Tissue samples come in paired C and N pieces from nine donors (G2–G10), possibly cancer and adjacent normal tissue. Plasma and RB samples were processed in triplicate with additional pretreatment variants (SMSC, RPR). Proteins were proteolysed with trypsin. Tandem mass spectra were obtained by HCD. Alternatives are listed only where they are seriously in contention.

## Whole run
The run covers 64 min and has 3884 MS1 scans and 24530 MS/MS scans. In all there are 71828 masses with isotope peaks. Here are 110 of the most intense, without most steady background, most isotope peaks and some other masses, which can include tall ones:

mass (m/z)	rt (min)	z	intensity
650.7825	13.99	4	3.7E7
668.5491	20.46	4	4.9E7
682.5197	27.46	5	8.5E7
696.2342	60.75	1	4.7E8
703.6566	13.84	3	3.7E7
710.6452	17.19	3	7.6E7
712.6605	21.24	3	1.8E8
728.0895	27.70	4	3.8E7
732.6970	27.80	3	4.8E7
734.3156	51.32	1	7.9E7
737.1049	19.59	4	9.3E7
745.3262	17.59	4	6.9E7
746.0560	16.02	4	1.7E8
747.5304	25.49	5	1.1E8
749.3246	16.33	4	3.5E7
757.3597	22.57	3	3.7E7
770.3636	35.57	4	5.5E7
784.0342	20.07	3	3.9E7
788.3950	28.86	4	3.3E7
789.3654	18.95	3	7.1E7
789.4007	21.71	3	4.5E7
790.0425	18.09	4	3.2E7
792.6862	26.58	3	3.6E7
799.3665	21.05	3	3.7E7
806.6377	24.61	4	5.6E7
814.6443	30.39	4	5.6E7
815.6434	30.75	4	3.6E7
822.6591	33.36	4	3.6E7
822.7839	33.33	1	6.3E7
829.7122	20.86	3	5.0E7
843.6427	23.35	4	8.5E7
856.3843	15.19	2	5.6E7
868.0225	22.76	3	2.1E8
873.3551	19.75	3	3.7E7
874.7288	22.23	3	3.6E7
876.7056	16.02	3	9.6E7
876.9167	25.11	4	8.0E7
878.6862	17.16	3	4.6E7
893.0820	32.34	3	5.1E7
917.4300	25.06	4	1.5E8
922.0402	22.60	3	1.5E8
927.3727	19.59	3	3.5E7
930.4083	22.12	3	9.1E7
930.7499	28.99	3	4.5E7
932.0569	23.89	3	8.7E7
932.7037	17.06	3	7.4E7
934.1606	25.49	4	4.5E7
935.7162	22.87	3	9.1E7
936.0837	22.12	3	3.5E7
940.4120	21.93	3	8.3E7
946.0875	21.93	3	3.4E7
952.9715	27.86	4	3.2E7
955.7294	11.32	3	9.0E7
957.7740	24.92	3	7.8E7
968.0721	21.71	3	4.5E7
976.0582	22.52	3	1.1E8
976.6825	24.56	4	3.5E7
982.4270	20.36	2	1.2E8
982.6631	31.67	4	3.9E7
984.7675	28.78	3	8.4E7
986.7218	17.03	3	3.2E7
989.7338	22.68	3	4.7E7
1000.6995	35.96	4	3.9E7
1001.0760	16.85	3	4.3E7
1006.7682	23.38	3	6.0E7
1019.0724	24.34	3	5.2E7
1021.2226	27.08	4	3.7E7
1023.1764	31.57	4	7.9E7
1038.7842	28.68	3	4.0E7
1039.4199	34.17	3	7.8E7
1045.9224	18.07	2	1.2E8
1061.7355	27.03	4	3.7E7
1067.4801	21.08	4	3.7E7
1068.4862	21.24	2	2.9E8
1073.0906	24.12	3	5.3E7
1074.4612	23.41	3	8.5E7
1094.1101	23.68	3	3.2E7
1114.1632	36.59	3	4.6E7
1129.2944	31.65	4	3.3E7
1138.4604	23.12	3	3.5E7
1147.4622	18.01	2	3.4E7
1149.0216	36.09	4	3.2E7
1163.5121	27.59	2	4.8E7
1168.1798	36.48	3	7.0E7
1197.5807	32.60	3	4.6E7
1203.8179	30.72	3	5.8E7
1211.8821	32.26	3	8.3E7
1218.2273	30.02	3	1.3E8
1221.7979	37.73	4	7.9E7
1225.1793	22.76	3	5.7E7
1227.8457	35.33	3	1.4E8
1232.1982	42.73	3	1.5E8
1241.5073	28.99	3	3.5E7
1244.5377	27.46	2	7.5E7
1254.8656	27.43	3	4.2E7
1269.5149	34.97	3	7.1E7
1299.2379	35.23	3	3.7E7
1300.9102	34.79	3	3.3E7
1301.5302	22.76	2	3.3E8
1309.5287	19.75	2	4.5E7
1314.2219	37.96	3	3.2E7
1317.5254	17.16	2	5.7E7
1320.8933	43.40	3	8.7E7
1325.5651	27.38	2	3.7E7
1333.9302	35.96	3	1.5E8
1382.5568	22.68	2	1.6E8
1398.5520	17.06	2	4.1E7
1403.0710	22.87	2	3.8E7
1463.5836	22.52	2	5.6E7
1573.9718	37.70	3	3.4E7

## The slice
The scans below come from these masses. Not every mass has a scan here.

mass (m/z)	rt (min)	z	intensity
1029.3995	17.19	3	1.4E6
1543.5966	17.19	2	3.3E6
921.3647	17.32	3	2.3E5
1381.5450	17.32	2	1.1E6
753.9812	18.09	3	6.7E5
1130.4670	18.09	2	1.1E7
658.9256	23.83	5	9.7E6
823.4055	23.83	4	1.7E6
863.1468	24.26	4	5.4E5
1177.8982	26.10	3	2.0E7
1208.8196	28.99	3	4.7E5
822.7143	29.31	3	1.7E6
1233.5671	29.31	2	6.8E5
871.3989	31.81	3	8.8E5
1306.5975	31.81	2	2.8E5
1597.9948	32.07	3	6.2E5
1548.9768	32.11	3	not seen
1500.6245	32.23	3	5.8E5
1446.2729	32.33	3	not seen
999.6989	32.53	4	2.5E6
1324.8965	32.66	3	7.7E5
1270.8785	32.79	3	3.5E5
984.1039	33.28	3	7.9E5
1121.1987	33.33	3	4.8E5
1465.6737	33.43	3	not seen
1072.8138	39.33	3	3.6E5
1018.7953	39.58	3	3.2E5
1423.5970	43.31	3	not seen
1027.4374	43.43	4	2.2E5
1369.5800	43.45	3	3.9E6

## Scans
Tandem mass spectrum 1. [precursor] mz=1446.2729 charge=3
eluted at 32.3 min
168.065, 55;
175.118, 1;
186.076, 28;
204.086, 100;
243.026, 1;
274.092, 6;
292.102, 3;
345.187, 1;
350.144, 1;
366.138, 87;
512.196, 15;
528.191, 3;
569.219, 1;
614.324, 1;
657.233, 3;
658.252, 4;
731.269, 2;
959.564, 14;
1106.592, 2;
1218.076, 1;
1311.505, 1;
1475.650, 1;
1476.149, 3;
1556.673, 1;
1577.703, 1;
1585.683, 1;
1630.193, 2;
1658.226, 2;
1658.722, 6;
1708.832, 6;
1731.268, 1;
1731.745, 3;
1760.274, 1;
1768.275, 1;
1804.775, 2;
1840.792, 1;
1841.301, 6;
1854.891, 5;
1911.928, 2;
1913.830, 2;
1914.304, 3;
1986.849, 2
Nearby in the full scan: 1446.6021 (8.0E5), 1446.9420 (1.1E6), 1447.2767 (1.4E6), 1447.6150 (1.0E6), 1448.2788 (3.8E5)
Match: no reliable match

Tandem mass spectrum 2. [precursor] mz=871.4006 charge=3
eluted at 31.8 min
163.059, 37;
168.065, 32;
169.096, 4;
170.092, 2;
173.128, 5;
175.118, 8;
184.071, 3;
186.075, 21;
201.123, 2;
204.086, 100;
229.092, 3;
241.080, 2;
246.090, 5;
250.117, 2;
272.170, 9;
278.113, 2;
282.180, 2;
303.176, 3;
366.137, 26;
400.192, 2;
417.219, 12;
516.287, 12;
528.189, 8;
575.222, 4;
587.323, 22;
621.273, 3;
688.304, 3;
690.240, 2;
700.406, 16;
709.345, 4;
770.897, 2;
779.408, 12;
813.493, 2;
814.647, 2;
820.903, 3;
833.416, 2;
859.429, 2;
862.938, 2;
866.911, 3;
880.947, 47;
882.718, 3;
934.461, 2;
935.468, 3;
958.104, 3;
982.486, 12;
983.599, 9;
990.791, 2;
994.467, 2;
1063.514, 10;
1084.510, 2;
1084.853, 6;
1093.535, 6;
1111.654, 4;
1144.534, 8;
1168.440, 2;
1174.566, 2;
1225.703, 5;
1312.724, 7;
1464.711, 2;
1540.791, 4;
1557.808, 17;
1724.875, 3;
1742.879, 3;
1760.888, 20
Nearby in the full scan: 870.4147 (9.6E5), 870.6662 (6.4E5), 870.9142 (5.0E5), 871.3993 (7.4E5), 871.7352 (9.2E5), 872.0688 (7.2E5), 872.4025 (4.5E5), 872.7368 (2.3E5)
Match: N[Glycan:HexNAc2Hex4]MSNQLGLLAVNQR
ID confidence: probable, 90%
Ion assignments:
204.086 → oxonium HexNAc
880.947 → Y1^2+
168.065 → oxonium HexNAc-2H2O
366.137 → oxonium HexHexNAc
587.323 → y5
186.075 → oxonium HexNAc-H2O
1760.888 → Y1
1557.808 → Y0
700.406 → y6
417.219 → y3
982.486 → Y2^2+
516.287 → y4
779.408 → Y0^2+
1063.514 → Y3^2+
983.599 → y9
175.118 → y1
528.189 → oxonium Hex2HexNAc
1144.534 → Y4^2+
1312.724 → y12
246.090 → b2
1225.703 → y11
575.222 → b5
1111.654 → y10
709.345 → Y3^3+
688.304 → b6
303.176 → y2
813.493 → y7
400.192 → y3-NH3

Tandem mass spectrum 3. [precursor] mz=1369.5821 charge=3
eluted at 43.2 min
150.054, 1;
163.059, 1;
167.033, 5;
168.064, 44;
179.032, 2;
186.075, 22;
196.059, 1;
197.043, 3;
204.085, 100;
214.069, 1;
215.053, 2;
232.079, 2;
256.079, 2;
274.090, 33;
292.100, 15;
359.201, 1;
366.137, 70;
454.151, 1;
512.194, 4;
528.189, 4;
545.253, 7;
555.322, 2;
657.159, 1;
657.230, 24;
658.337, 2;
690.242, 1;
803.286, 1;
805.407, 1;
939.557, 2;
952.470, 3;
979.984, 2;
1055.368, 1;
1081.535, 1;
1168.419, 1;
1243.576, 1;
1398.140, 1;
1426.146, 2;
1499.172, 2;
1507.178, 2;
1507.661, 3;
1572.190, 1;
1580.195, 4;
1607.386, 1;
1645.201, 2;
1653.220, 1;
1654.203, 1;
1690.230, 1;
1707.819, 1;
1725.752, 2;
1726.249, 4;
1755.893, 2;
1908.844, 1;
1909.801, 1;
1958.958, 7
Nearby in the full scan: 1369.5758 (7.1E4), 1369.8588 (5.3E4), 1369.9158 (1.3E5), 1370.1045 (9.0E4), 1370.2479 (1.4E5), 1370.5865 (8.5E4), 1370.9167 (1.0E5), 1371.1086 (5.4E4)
Match: YLGN[Glycan:HexNAc4Hex5Fuc1NeuAc2]ATAIFFLPDEGK
ID confidence: probable, 90%
Ion assignments:
204.085 → oxonium HexNAc
366.137 → oxonium HexHexNAc
168.064 → oxonium HexNAc-2H2O
274.090 → oxonium NeuAc-H2O
657.230 → oxonium HexHexNAcNeuAc
186.075 → oxonium HexNAc-H2O
292.100 → oxonium NeuAc
545.253 → y5
1958.958 → Y1
528.189 → oxonium Hex2HexNAc
512.194 → oxonium HexHexNAcFuc
952.470 → y8
1755.893 → Y0
658.337 → y6
979.984 → Y1^2+
1081.535 → b10-NH3
805.407 → y7
1243.576 → Y4^2+

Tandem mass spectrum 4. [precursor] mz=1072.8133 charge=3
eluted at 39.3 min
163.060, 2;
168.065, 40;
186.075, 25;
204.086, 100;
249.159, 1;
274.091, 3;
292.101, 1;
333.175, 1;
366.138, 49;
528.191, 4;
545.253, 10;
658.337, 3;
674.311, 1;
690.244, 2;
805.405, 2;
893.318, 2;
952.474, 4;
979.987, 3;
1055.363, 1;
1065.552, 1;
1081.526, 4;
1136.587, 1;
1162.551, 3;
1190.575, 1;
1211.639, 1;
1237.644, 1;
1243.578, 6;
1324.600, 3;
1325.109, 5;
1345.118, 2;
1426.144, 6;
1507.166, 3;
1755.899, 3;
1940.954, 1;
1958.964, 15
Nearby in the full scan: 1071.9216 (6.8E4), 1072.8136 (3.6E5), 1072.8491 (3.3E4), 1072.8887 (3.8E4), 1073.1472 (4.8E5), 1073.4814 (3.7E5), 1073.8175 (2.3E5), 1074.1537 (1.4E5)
Match: YLGNATAIFFLPDEGK with an N-glycan of about 1461 Da, composition not settled
ID confidence: probable, 90%
Ion assignments:
204.086 → oxonium HexNAc
366.138 → oxonium HexHexNAc
168.065 → oxonium HexNAc-2H2O
186.075 → oxonium HexNAc-H2O
1958.964 → Y1
545.253 → y5
1243.578 → Y4^2+
1325.109 → Y5^2+ 13C
528.191 → oxonium Hex2HexNAc
952.474 → y8
1081.526 → b10-NH3
658.337 → y6
1162.551 → Y3^2+
1324.600 → Y5^2+
979.987 → Y1^2+
1755.899 → Y0
805.405 → y7
333.175 → y3
1237.644 → y11
674.311 → b7-NH3
1065.552 → y9
1136.587 → y10
249.159 → a2
1211.639 → b11

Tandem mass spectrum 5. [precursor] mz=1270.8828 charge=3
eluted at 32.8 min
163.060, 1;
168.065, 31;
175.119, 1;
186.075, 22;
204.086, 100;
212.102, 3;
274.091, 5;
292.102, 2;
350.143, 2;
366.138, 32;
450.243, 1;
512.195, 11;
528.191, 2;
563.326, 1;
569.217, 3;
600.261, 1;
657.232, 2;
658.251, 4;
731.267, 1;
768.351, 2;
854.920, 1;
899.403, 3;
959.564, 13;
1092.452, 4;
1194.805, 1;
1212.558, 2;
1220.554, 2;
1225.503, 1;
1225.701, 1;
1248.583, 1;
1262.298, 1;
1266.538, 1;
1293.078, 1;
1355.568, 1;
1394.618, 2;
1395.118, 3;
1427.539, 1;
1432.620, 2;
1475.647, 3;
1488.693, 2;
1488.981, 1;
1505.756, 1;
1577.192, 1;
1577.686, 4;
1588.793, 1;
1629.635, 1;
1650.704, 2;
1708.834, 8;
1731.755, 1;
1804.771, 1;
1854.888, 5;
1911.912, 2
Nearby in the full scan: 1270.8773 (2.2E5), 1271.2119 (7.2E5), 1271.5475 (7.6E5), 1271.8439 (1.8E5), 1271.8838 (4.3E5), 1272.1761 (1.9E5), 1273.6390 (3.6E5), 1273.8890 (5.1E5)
Match: ENTSDPSLVIAFGR carrying about 2305 Da of N-glycan of unsettled composition
ID confidence: probable, 90%
Ion assignments:
204.086 → oxonium HexNAc
366.138 → oxonium HexHexNAc
168.065 → oxonium HexNAc-2H2O
186.075 → oxonium HexNAc-H2O
959.564 → y9
512.195 → oxonium HexHexNAcFuc
1708.834 → Y1
1854.888 → Y1+Fuc
528.191 → oxonium Hex2HexNAc
1911.912 → Y2
1505.756 → Y0
175.119 → y1
450.243 → y4
854.920 → Y1^2+
563.326 → y5

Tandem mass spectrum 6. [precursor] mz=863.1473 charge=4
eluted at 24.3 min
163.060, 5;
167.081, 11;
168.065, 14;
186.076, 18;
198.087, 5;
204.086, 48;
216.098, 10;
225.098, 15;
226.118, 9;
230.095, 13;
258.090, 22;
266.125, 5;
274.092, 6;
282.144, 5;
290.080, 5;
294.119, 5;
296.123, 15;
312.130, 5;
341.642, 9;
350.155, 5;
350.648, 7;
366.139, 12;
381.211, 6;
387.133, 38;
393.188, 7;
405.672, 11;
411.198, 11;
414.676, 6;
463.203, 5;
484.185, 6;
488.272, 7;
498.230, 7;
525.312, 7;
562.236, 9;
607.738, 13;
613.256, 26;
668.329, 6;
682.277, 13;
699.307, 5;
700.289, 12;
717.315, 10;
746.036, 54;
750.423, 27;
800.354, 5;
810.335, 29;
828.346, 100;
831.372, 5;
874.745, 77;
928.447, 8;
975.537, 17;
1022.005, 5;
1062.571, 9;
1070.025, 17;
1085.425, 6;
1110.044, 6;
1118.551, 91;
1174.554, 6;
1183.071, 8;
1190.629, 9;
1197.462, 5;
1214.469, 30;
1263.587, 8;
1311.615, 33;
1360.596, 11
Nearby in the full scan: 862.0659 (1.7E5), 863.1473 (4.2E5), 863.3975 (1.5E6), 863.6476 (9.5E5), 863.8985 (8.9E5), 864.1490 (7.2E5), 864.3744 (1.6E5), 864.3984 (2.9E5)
Match: HSSVSDSQPC[Carbamidomethyl]EPPSVGTEYSQGASPQPQHQLK
ID confidence: secure, 99%
Ion assignments:
828.346 → b8
1118.551 → y21^2+
874.745 → y24^3+
746.036 → y21^3+
387.133 → PC[Carbamidomethyl]E internal
1311.615 → y24^2+
1214.469 → b11
810.335 → b8-H2O
750.423 → y6
613.256 → b6
258.090 → PC[Carbamidomethyl] internal
1070.025 → y20^2+
975.537 → y8
225.098 → b2
230.095 → PC[Carbamidomethyl]-CO internal
607.738 → b11^2+
682.277 → b7-H2O
700.289 → b7
411.198 → b4
405.672 → b8-H2O^2+
216.098 → SQ internal
1190.629 → y11
226.118 → QP internal
1062.571 → y9
341.642 → b7-H2O^2+
1183.071 → y22^2+
928.447 → y17^2+
350.648 → b7^2+
488.272 → y8^2+
498.230 → b5
525.312 → y4
393.188 → b4-H2O
1110.044 → y21-NH3^2+
484.185 → PC[Carbamidomethyl]EP internal
1085.425 → b10
1174.554 → y22-NH3^2+
381.211 → PPSV internal
414.676 → b8^2+
198.087 → SQ-H2O internal
800.354 → a8
294.119 → b3-H2O
282.144 → PPS internal
312.130 → b3
463.203 → b9^2+
266.125 → QH internal
290.080 → C[Carbamidomethyl]E internal

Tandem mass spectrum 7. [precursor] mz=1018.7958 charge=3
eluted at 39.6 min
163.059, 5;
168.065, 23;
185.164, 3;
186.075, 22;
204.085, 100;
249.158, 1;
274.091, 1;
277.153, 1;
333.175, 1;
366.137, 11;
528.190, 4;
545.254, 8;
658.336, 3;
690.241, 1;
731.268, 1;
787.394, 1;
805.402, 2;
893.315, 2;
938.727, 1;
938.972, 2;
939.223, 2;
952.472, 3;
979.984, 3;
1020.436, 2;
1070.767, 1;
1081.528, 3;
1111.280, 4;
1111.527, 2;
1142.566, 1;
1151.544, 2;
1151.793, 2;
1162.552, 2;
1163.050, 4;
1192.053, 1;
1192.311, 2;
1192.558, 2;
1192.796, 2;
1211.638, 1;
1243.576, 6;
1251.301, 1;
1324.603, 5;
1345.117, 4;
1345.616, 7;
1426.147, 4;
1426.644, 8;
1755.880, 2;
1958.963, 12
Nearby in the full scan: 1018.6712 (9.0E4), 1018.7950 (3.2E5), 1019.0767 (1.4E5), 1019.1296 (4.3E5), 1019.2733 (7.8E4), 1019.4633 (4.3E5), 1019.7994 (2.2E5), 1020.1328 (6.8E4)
Match: YLGN[Glycan:HexNAc4Hex3]ATAIFFLPDEGK
ID confidence: probable, 90%
Ion assignments:
204.085 → oxonium HexNAc
168.065 → oxonium HexNAc-2H2O
186.075 → oxonium HexNAc-H2O
1958.963 → Y1
366.137 → oxonium HexHexNAc
545.254 → y5
1243.576 → Y4^2+
1324.603 → Y5^2+
528.190 → oxonium Hex2HexNAc
1163.050 → Y3^2+ 13C
952.472 → y8
1081.528 → b10-NH3
979.984 → Y1^2+
658.336 → y6
1162.552 → Y3^2+
1755.880 → Y0
805.402 → y7
1211.638 → b11
333.175 → y3
787.394 → b8-NH3
249.158 → a2
277.153 → b2

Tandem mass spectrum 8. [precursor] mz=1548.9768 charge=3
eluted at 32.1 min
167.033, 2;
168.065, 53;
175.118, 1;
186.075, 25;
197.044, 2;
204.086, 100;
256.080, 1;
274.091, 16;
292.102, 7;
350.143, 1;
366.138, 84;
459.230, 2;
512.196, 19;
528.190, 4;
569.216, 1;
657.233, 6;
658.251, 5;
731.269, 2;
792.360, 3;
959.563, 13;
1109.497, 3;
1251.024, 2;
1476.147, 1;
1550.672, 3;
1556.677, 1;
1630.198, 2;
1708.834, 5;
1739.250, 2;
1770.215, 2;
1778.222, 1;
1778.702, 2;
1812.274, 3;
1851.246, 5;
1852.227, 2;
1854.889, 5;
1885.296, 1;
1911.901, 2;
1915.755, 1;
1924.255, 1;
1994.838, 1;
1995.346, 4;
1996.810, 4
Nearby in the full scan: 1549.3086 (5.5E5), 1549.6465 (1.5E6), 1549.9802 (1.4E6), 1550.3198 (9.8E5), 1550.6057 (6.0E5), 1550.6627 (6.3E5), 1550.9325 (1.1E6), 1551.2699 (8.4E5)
Match: no peptide assigned

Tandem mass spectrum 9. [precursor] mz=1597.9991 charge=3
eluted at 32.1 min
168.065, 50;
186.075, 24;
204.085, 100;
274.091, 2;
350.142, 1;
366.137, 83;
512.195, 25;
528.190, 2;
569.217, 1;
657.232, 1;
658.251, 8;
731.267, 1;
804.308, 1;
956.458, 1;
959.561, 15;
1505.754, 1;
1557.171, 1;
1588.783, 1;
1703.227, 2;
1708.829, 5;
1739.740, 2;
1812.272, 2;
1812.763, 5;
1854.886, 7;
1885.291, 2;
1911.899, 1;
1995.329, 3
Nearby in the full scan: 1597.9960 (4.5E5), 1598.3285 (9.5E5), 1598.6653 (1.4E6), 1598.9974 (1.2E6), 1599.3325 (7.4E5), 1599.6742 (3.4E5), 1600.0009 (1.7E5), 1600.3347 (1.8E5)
Match: no confident match

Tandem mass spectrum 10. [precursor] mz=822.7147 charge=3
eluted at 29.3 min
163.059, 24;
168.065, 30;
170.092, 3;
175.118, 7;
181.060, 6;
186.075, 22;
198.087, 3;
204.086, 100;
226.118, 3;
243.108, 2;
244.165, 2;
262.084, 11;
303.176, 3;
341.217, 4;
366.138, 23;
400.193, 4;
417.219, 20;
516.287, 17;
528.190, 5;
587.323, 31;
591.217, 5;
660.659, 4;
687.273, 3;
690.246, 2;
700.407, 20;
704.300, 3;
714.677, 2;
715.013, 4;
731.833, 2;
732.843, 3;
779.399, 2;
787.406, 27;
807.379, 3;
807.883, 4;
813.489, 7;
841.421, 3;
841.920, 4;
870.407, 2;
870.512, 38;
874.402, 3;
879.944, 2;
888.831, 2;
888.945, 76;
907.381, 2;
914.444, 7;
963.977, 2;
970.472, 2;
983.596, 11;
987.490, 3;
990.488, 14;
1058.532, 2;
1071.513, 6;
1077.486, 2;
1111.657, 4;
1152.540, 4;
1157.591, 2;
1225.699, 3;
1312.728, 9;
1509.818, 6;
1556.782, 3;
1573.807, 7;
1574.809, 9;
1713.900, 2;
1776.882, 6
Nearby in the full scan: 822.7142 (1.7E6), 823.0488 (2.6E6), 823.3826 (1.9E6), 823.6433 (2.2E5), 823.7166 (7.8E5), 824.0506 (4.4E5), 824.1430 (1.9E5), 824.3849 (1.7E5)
Match: N[Glycan:HexNAc2Hex3]M[Oxidation]SNQLGLLAVNQR
ID confidence: probable, 90%
Ion assignments:
204.086 → oxonium HexNAc
888.945 → Y1^2+
870.512 → y8
587.323 → y5
168.065 → oxonium HexNAc-2H2O
787.406 → Y0^2+
366.138 → oxonium HexHexNAc
186.075 → oxonium HexNAc-H2O
700.407 → y6
417.219 → y3
516.287 → y4
990.488 → Y2^2+
983.596 → y9
262.084 → b2
1574.809 → Y0 13C
1312.728 → y12
813.489 → y7
175.118 → y1
1573.807 → Y0
1776.882 → Y1
1071.513 → Y3^2+
528.190 → oxonium Hex2HexNAc
591.217 → b5
1111.657 → y10
400.193 → y3-NH3
660.659 → Y2^3+
1152.540 → Y4^2+
715.013 → Y3^3+ 13C
987.490 → b9
874.402 → b8
1225.699 → y11
303.176 → y2
704.300 → b6
198.087 → b2-CH4SO
687.273 → b6-NH3
1157.591 → b11
714.677 → Y3^3+
243.108 → NQ internal
1058.532 → b10

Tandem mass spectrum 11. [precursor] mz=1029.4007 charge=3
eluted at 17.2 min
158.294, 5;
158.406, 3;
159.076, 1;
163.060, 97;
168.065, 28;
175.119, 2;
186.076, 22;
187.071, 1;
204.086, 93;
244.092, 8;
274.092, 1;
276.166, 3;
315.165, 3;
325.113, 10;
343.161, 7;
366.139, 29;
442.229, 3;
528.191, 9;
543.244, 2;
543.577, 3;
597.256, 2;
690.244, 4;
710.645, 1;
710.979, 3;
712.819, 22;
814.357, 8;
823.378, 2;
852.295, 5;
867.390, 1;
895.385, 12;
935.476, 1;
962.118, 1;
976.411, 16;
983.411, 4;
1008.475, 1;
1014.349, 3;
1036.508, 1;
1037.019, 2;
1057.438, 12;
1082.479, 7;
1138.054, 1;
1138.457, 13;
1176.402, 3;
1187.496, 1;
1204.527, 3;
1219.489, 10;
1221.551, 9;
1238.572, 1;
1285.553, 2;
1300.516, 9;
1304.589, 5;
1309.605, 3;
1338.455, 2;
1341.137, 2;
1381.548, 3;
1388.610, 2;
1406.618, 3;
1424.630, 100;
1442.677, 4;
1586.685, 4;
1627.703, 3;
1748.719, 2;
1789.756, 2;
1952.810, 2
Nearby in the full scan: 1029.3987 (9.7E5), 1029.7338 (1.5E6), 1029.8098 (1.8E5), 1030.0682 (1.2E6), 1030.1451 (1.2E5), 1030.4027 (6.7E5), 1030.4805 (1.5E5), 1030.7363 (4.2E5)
Match: DAGVVC[Carbamidomethyl]TN[Glycan:HexNAc2Hex9]ETR
ID confidence: probable, 90%
Ion assignments:
1424.630 → Y1
204.086 → oxonium HexNAc
366.139 → oxonium HexHexNAc
168.065 → oxonium HexNAc-2H2O
712.819 → Y1^2+
186.076 → oxonium HexNAc-H2O
976.411 → Y4^2+
895.385 → Y3^2+
1057.438 → Y5^2+
528.191 → oxonium Hex2HexNAc
1221.551 → Y0
814.357 → Y2^2+
244.092 → b3
343.161 → b4
315.165 → a4
276.166 → y2
442.229 → b5
543.577 → Y2^3+ 13C
1627.703 → Y2
175.119 → y1
543.244 → Y2^3+
597.256 → Y3^3+
1789.756 → Y3
187.071 → b2
159.076 → a2

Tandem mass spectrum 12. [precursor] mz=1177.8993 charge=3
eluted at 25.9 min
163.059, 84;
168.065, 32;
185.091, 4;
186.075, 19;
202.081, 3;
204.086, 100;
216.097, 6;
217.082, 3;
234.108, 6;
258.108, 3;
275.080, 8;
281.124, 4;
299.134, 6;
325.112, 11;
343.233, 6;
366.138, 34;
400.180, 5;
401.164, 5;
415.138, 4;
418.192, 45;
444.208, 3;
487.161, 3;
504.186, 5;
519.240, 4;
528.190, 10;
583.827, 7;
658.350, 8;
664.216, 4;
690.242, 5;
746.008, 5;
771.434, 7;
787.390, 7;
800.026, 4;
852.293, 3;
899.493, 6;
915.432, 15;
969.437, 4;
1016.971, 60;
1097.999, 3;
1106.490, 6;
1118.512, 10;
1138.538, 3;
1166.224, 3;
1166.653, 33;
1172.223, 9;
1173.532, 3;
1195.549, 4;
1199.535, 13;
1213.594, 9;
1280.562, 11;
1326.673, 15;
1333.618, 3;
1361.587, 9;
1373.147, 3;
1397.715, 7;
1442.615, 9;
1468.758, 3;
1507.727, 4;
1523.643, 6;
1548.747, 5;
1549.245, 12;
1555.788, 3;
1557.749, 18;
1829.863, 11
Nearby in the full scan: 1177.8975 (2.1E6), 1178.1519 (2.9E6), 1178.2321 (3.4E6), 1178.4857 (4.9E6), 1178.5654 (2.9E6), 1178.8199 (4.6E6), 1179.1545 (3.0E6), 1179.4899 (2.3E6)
Match: no confident match

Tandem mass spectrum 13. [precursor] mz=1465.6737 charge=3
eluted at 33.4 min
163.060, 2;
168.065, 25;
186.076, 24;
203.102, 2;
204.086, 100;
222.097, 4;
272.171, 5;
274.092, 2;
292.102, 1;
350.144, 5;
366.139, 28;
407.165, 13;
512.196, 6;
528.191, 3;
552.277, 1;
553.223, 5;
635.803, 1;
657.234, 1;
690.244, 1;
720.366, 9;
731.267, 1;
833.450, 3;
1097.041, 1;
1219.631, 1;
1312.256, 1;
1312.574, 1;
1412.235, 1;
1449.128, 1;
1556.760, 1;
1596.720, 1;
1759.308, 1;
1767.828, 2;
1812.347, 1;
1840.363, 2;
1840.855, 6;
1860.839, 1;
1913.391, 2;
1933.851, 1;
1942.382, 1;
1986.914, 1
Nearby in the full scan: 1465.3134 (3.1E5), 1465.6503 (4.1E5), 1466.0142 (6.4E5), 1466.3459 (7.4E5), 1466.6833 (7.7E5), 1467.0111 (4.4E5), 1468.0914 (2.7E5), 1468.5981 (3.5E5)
Match: unknown

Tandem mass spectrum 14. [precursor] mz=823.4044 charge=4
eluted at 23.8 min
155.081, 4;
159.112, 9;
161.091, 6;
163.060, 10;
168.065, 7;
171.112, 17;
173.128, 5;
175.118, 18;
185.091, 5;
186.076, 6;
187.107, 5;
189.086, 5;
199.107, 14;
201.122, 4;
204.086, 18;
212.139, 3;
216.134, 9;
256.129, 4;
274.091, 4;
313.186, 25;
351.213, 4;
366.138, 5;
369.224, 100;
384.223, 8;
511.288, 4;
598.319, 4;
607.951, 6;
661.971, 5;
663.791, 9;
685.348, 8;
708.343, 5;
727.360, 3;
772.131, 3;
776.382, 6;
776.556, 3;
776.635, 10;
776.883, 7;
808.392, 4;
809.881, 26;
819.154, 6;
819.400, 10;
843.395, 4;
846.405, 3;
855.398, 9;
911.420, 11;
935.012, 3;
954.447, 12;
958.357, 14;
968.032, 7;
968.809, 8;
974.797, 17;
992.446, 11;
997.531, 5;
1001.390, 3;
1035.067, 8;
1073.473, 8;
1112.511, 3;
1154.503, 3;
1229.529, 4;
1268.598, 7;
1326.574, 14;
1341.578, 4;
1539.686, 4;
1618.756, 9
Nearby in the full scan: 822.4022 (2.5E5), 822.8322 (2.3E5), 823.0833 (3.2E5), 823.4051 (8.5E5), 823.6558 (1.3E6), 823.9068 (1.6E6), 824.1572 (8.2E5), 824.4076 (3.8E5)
Match: STPTPSKPSSTPSKPTPGTKPPEC[Carbamidomethyl]PDFDPPR
ID confidence: probable, 90%
Ion assignments:
369.224 → y3
313.186 → PSK internal
175.118 → y1
974.797 → b28^3+
1326.574 → y11
954.447 → y17^2+
776.635 → y29^4+ 13C
663.791 → y11^2+
855.398 → y15^2+
968.809 → y27^3+
384.223 → PGTK internal
776.883 → y29^4+ 13C2
161.091 → a2
776.382 → y29^4+
708.343 → y19^3+
189.086 → b2
351.213 → y3-H2O
256.129 → TPG internal
1229.529 → y10
843.395 → y7
511.288 → PTPSK internal

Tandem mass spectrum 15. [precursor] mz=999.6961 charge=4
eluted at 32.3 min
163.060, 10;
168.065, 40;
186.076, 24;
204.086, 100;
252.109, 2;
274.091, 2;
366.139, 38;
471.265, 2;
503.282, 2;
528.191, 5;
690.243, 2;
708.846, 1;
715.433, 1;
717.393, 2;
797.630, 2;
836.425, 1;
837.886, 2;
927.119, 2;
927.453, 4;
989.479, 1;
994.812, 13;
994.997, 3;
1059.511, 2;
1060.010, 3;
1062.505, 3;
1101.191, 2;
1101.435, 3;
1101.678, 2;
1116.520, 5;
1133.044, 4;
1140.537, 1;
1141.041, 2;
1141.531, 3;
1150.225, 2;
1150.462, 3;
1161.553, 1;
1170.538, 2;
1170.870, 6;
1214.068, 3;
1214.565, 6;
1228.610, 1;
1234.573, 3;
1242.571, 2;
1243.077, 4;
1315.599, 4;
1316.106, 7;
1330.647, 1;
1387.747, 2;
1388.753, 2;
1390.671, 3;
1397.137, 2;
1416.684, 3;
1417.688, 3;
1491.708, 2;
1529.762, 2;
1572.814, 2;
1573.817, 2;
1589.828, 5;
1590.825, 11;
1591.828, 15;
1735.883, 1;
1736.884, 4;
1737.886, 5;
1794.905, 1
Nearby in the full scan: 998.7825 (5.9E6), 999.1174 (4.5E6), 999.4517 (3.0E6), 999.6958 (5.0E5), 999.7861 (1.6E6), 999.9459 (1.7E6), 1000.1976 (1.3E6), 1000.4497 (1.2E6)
Match: N[Glycan:HexNAc2Hex5]HSSYLGYSVAAISTGESTHFVAGAPR
ID confidence: probable, 90%
Ion assignments:
204.086 → oxonium HexNAc
168.065 → oxonium HexNAc-2H2O
366.139 → oxonium HexHexNAc
186.076 → oxonium HexNAc-H2O
994.812 → Y1^3+
1170.870 → Y4^3+ 13C
528.191 → oxonium Hex2HexNAc
1116.520 → Y3^3+
927.453 → Y0^3+ 13C
1062.505 → Y2^3+
1417.688 → y14 13C
1416.684 → y14
1491.708 → Y1^2+
1170.538 → Y4^3+
927.119 → Y0^3+
252.109 → b2
471.265 → y5
1529.762 → y15
1228.610 → y12
708.846 → y14^2+
836.425 → y17^2+

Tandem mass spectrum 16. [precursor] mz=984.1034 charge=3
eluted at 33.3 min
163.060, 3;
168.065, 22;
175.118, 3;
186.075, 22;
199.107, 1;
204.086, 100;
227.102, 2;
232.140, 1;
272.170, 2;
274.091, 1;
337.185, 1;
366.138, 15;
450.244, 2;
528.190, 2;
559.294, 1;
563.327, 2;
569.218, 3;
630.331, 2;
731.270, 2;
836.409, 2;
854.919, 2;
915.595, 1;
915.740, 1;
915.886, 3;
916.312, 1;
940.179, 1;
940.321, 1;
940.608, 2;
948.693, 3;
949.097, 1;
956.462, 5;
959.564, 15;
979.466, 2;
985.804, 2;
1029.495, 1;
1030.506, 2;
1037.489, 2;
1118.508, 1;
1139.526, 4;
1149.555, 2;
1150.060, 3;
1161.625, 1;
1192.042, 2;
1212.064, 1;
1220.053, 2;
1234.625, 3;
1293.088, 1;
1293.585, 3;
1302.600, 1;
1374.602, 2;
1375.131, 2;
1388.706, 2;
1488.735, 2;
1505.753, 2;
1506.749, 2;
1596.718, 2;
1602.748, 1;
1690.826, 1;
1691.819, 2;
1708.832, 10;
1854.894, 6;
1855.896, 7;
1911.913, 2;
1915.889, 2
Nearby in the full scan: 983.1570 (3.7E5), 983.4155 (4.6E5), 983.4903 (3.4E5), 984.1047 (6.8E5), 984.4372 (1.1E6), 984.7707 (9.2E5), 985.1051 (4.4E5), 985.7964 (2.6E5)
Match: EN[Glycan:HexNAc4Hex3Fuc1]TSDPSLVIAFGR
ID confidence: probable, 90%
Ion assignments:
204.086 → oxonium HexNAc
186.075 → oxonium HexNAc-H2O
168.065 → oxonium HexNAc-2H2O
959.564 → y9
366.138 → oxonium HexHexNAc
1708.832 → Y1
1855.896 → Y1+Fuc 13C
1854.894 → Y1+Fuc
956.462 → Y2^2+
175.118 → y1
450.244 → y4
1506.749 → Y0 13C
1505.753 → Y0
854.919 → Y1^2+
563.327 → y5
528.190 → oxonium Hex2HexNAc
1037.489 → Y3^2+
1911.913 → Y2
1118.508 → Y4^2+
232.140 → y2
1029.495 → Y2+Fuc^2+
1161.625 → y11

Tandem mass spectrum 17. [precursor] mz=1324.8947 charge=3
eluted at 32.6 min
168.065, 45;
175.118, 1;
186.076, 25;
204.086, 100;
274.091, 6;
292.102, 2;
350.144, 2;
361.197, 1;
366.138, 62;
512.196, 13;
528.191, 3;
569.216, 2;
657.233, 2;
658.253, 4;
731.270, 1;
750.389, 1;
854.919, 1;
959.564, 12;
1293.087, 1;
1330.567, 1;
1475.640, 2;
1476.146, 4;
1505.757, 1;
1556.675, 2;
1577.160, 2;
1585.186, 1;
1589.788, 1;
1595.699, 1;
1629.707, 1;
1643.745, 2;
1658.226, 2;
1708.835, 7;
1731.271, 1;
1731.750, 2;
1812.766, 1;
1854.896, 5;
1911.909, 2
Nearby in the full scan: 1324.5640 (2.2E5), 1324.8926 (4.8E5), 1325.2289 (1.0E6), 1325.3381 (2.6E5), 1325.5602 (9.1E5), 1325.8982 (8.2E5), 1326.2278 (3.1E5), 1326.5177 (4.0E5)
Match: EN[Glycan:HexNAc6Hex5Fuc1NeuAc1]TSDPSLVIAFGR with an M+1 precursor
ID confidence: probable, 90%
Ion assignments:
204.086 → oxonium HexNAc
366.138 → oxonium HexHexNAc
168.065 → oxonium HexNAc-2H2O
186.076 → oxonium HexNAc-H2O
512.196 → oxonium HexHexNAcFuc
959.564 → y9
1708.835 → Y1
274.091 → oxonium NeuAc-H2O
1854.896 → Y1+Fuc
528.191 → oxonium Hex2HexNAc
657.233 → oxonium HexHexNAcNeuAc
1911.909 → Y2
292.102 → oxonium NeuAc
731.270 → b7
361.197 → y3-H2O
1505.757 → Y0
854.919 → Y1^2+
175.118 → y1

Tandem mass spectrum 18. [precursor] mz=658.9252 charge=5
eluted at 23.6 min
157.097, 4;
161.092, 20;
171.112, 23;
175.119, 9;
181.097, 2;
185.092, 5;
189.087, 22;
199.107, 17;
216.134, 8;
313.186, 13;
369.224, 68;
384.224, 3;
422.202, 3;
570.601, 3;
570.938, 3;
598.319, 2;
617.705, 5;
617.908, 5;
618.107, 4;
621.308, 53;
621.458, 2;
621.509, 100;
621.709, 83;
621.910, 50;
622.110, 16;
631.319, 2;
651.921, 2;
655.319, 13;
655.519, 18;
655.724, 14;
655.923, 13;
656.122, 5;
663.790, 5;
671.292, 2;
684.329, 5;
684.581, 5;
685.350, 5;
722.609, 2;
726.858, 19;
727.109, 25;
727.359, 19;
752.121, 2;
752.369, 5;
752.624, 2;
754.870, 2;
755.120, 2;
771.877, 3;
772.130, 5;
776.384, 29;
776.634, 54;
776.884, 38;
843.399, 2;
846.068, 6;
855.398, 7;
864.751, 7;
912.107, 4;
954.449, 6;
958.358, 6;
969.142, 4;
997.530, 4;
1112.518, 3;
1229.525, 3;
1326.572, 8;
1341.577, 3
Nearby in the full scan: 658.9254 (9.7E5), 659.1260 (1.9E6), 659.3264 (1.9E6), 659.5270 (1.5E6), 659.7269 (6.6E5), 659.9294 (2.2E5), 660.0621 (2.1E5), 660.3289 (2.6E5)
Same neutral mass as scan 14, in a different charge state and at about the same time. The peaks in common include scan 14's y1, y3, y7, y10, y11, y11^2+, y15^2+ and y17^2+.
Match: STPTPSKPSSTPSKPTPGTKPPEC[Carbamidomethyl]PDFDPPR
ID confidence: probable, 90%
Ion assignments:
621.509 → y29^5+ 13C
621.709 → y29^5+ 13C2
369.224 → y3
621.308 → y29^5+
621.910 → y29^5+ 13C3
189.087 → b2
161.092 → a2
655.519 → parent-NH3^5+
655.724 → parent-NH3^5+ 13C
313.186 → PSK internal
655.923 → parent-NH3^5+ 13C2
655.319 → parent-H2O^5+
175.119 → y1
1326.572 → y11
855.398 → y15^2+
864.751 → y24^3+
954.449 → y17^2+
663.790 → y11^2+
656.122 → parent-NH3^5+ 13C3
384.224 → PGTK internal
570.938 → y15^3+ 13C
422.202 → y7^2+
1229.525 → y10
570.601 → y15^3+
631.319 → y5
843.399 → y7

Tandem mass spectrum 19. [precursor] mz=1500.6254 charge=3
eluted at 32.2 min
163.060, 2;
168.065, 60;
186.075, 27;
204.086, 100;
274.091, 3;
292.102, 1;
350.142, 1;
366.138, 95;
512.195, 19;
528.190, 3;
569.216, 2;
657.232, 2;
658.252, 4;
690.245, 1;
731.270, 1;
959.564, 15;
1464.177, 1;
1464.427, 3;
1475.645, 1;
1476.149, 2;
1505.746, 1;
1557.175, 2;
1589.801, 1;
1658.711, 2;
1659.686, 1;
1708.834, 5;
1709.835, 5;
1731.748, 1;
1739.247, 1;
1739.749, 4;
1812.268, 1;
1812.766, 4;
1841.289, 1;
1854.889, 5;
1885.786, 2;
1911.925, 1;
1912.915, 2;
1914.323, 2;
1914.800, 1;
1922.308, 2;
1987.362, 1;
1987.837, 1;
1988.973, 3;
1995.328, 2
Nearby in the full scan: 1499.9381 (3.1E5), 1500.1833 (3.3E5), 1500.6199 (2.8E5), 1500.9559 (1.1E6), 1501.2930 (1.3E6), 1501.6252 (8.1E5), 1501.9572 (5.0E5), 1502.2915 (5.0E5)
Match: unidentified

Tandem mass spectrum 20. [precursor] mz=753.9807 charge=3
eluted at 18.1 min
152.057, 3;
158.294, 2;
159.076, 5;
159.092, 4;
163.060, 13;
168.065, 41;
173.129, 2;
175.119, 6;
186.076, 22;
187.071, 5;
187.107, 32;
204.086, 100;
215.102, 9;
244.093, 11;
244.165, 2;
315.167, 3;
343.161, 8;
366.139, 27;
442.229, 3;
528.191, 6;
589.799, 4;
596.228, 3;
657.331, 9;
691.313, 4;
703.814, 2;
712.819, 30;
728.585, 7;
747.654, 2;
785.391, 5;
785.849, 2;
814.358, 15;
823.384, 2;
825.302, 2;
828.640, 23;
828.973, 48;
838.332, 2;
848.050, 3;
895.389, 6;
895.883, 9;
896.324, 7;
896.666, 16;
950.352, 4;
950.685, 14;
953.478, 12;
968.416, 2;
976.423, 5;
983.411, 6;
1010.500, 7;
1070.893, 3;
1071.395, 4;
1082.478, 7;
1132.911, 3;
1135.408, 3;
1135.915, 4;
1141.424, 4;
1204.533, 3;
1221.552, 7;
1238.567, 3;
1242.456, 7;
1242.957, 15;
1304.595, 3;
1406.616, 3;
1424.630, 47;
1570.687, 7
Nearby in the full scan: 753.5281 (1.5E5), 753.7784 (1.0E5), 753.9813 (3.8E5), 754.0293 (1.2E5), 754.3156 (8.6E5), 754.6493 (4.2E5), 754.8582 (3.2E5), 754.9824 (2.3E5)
Match: DAGVVC[Carbamidomethyl]TN[Glycan:HexNAc2Hex3Fuc1]ETR
ID confidence: probable, 90%
Ion assignments:
204.086 → oxonium HexNAc
1424.630 → Y1
168.065 → oxonium HexNAc-2H2O
712.819 → Y1^2+
366.139 → oxonium HexHexNAc
186.076 → oxonium HexNAc-H2O
814.358 → Y2^2+
244.093 → b3
895.883 → Y3^2+ 13C
343.161 → b4
1221.552 → Y0
1570.687 → Y1+Fuc
528.191 → oxonium Hex2HexNAc
895.389 → Y3^2+
175.119 → y1
187.071 → b2
159.076 → a2
315.167 → a4
442.229 → b5
785.849 → Y1+Fuc^2+

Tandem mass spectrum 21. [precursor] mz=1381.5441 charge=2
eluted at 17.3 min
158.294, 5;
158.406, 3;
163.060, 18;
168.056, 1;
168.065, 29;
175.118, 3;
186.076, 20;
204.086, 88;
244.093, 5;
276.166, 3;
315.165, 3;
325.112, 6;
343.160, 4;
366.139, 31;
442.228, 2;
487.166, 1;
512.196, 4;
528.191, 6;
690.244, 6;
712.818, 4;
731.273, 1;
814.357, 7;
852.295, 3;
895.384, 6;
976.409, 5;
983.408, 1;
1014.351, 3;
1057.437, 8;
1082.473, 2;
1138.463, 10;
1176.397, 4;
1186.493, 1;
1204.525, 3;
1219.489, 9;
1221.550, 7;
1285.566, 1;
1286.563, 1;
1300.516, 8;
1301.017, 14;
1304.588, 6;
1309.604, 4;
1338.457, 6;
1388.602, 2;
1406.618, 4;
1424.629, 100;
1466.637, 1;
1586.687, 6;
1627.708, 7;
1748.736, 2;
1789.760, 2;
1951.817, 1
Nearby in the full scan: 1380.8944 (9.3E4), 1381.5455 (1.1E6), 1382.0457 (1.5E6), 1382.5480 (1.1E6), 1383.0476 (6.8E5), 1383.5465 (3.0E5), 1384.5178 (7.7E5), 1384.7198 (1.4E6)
Match: DAGVVC[Carbamidomethyl]TNETR, glycosylated (about 1541 Da of glycan, composition uncertain)
ID confidence: probable, 90%
Ion assignments:
1424.629 → Y1
204.086 → oxonium HexNAc
366.139 → oxonium HexHexNAc
168.065 → oxonium HexNAc-2H2O
186.076 → oxonium HexNAc-H2O
1057.437 → Y5^2+
814.357 → Y2^2+
1221.550 → Y0
1627.708 → Y2
895.384 → Y3^2+
528.191 → oxonium Hex2HexNAc
976.409 → Y4^2+
244.093 → b3
343.160 → b4
712.818 → Y1^2+
276.166 → y2
315.165 → a4
175.118 → y1
442.228 → b5
1789.760 → Y3
1951.817 → Y4

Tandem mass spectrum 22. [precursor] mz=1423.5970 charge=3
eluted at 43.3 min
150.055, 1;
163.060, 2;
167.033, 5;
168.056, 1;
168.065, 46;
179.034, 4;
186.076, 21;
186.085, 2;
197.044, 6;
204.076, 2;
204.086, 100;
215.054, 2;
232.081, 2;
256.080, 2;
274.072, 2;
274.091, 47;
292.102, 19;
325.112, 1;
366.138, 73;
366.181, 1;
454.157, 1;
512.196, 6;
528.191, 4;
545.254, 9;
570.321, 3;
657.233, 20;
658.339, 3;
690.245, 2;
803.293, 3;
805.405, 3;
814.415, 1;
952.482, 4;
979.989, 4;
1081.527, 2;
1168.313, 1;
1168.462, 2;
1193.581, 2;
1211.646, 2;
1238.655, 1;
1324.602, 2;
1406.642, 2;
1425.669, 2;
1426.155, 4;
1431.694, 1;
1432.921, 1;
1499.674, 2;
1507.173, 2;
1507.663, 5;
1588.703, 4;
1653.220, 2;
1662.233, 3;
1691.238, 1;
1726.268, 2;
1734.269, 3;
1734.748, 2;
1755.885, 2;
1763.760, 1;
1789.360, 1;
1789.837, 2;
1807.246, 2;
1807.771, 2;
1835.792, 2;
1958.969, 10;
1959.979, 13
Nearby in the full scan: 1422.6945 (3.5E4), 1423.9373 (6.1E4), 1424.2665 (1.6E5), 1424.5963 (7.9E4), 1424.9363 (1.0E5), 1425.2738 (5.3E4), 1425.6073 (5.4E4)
Match: YLGN[Glycan:HexNAc4Hex6Fuc1NeuAc2]ATAIFFLPDEGK
ID confidence: probable, 90%
Ion assignments:
204.086 → oxonium HexNAc
366.138 → oxonium HexHexNAc
274.091 → oxonium NeuAc-H2O
168.065 → oxonium HexNAc-2H2O
186.076 → oxonium HexNAc-H2O
657.233 → oxonium HexHexNAcNeuAc
292.102 → oxonium NeuAc
1959.979 → Y1 13C
1958.969 → Y1
545.254 → y5
512.196 → oxonium HexHexNAcFuc
528.191 → oxonium Hex2HexNAc
952.482 → y8
979.989 → Y1^2+
658.339 → y6
805.405 → y7
1755.885 → Y0
1324.602 → Y5^2+
186.085 → NA internal
1211.646 → b11
1081.527 → b10-NH3

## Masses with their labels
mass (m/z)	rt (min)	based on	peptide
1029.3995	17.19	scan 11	DAGVVC[Carbamidomethyl]TN[Glycan:HexNAc2Hex9]ETR
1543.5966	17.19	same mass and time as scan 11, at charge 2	DAGVVC[Carbamidomethyl]TN[Glycan:HexNAc2Hex9]ETR
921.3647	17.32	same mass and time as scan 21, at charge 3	DAGVVC[Carbamidomethyl]TNETR plus an N-glycan near 1541 Da; its composition is open
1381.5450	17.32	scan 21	DAGVVC[Carbamidomethyl]TNETR with an N-glycan of about 1541 Da, composition not settled
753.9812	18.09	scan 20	DAGVVC[Carbamidomethyl]TN[Glycan:HexNAc2Hex3Fuc1]ETR
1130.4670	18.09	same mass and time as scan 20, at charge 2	DAGVVC[Carbamidomethyl]TN[Glycan:HexNAc2Hex3Fuc1]ETR
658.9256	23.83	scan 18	STPTPSKPSSTPSKPTPGTKPPEC[Carbamidomethyl]PDFDPPR
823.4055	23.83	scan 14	STPTPSKPSSTPSKPTPGTKPPEC[Carbamidomethyl]PDFDPPR
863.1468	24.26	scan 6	HSSVSDSQPC[Carbamidomethyl]EPPSVGTEYSQGASPQPQHQLK
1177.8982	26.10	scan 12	unknown
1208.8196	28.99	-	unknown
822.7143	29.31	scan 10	N[Glycan:HexNAc2Hex3]M[Oxidation]SNQLGLLAVNQR
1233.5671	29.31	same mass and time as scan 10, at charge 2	N[Glycan:HexNAc2Hex3]M[Oxidation]SNQLGLLAVNQR
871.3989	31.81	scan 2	N[Glycan:HexNAc2Hex4]MSNQLGLLAVNQR
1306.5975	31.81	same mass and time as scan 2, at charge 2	N[Glycan:HexNAc2Hex4]MSNQLGLLAVNQR
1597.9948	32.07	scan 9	unknown
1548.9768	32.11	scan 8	unknown
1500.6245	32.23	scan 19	unknown
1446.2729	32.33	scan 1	unknown
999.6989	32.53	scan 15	N[Glycan:HexNAc2Hex5]HSSYLGYSVAAISTGESTHFVAGAPR
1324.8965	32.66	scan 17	EN[Glycan:HexNAc6Hex5Fuc1NeuAc1]TSDPSLVIAFGR with an M+1 precursor
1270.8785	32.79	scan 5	ENTSDPSLVIAFGR with an N-glycan of about 2305 Da, composition not settled
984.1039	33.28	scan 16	EN[Glycan:HexNAc4Hex3Fuc1]TSDPSLVIAFGR
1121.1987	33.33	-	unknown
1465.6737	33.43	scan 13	unknown
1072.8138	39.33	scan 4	YLGNATAIFFLPDEGK with an N-glycan of about 1461 Da, composition not settled
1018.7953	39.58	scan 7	YLGN[Glycan:HexNAc4Hex3]ATAIFFLPDEGK
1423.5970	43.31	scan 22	YLGN[Glycan:HexNAc4Hex6Fuc1NeuAc2]ATAIFFLPDEGK
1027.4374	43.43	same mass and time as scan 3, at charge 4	YLGN[Glycan:HexNAc4Hex5Fuc1NeuAc2]ATAIFFLPDEGK
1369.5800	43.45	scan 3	YLGN[Glycan:HexNAc4Hex5Fuc1NeuAc2]ATAIFFLPDEGK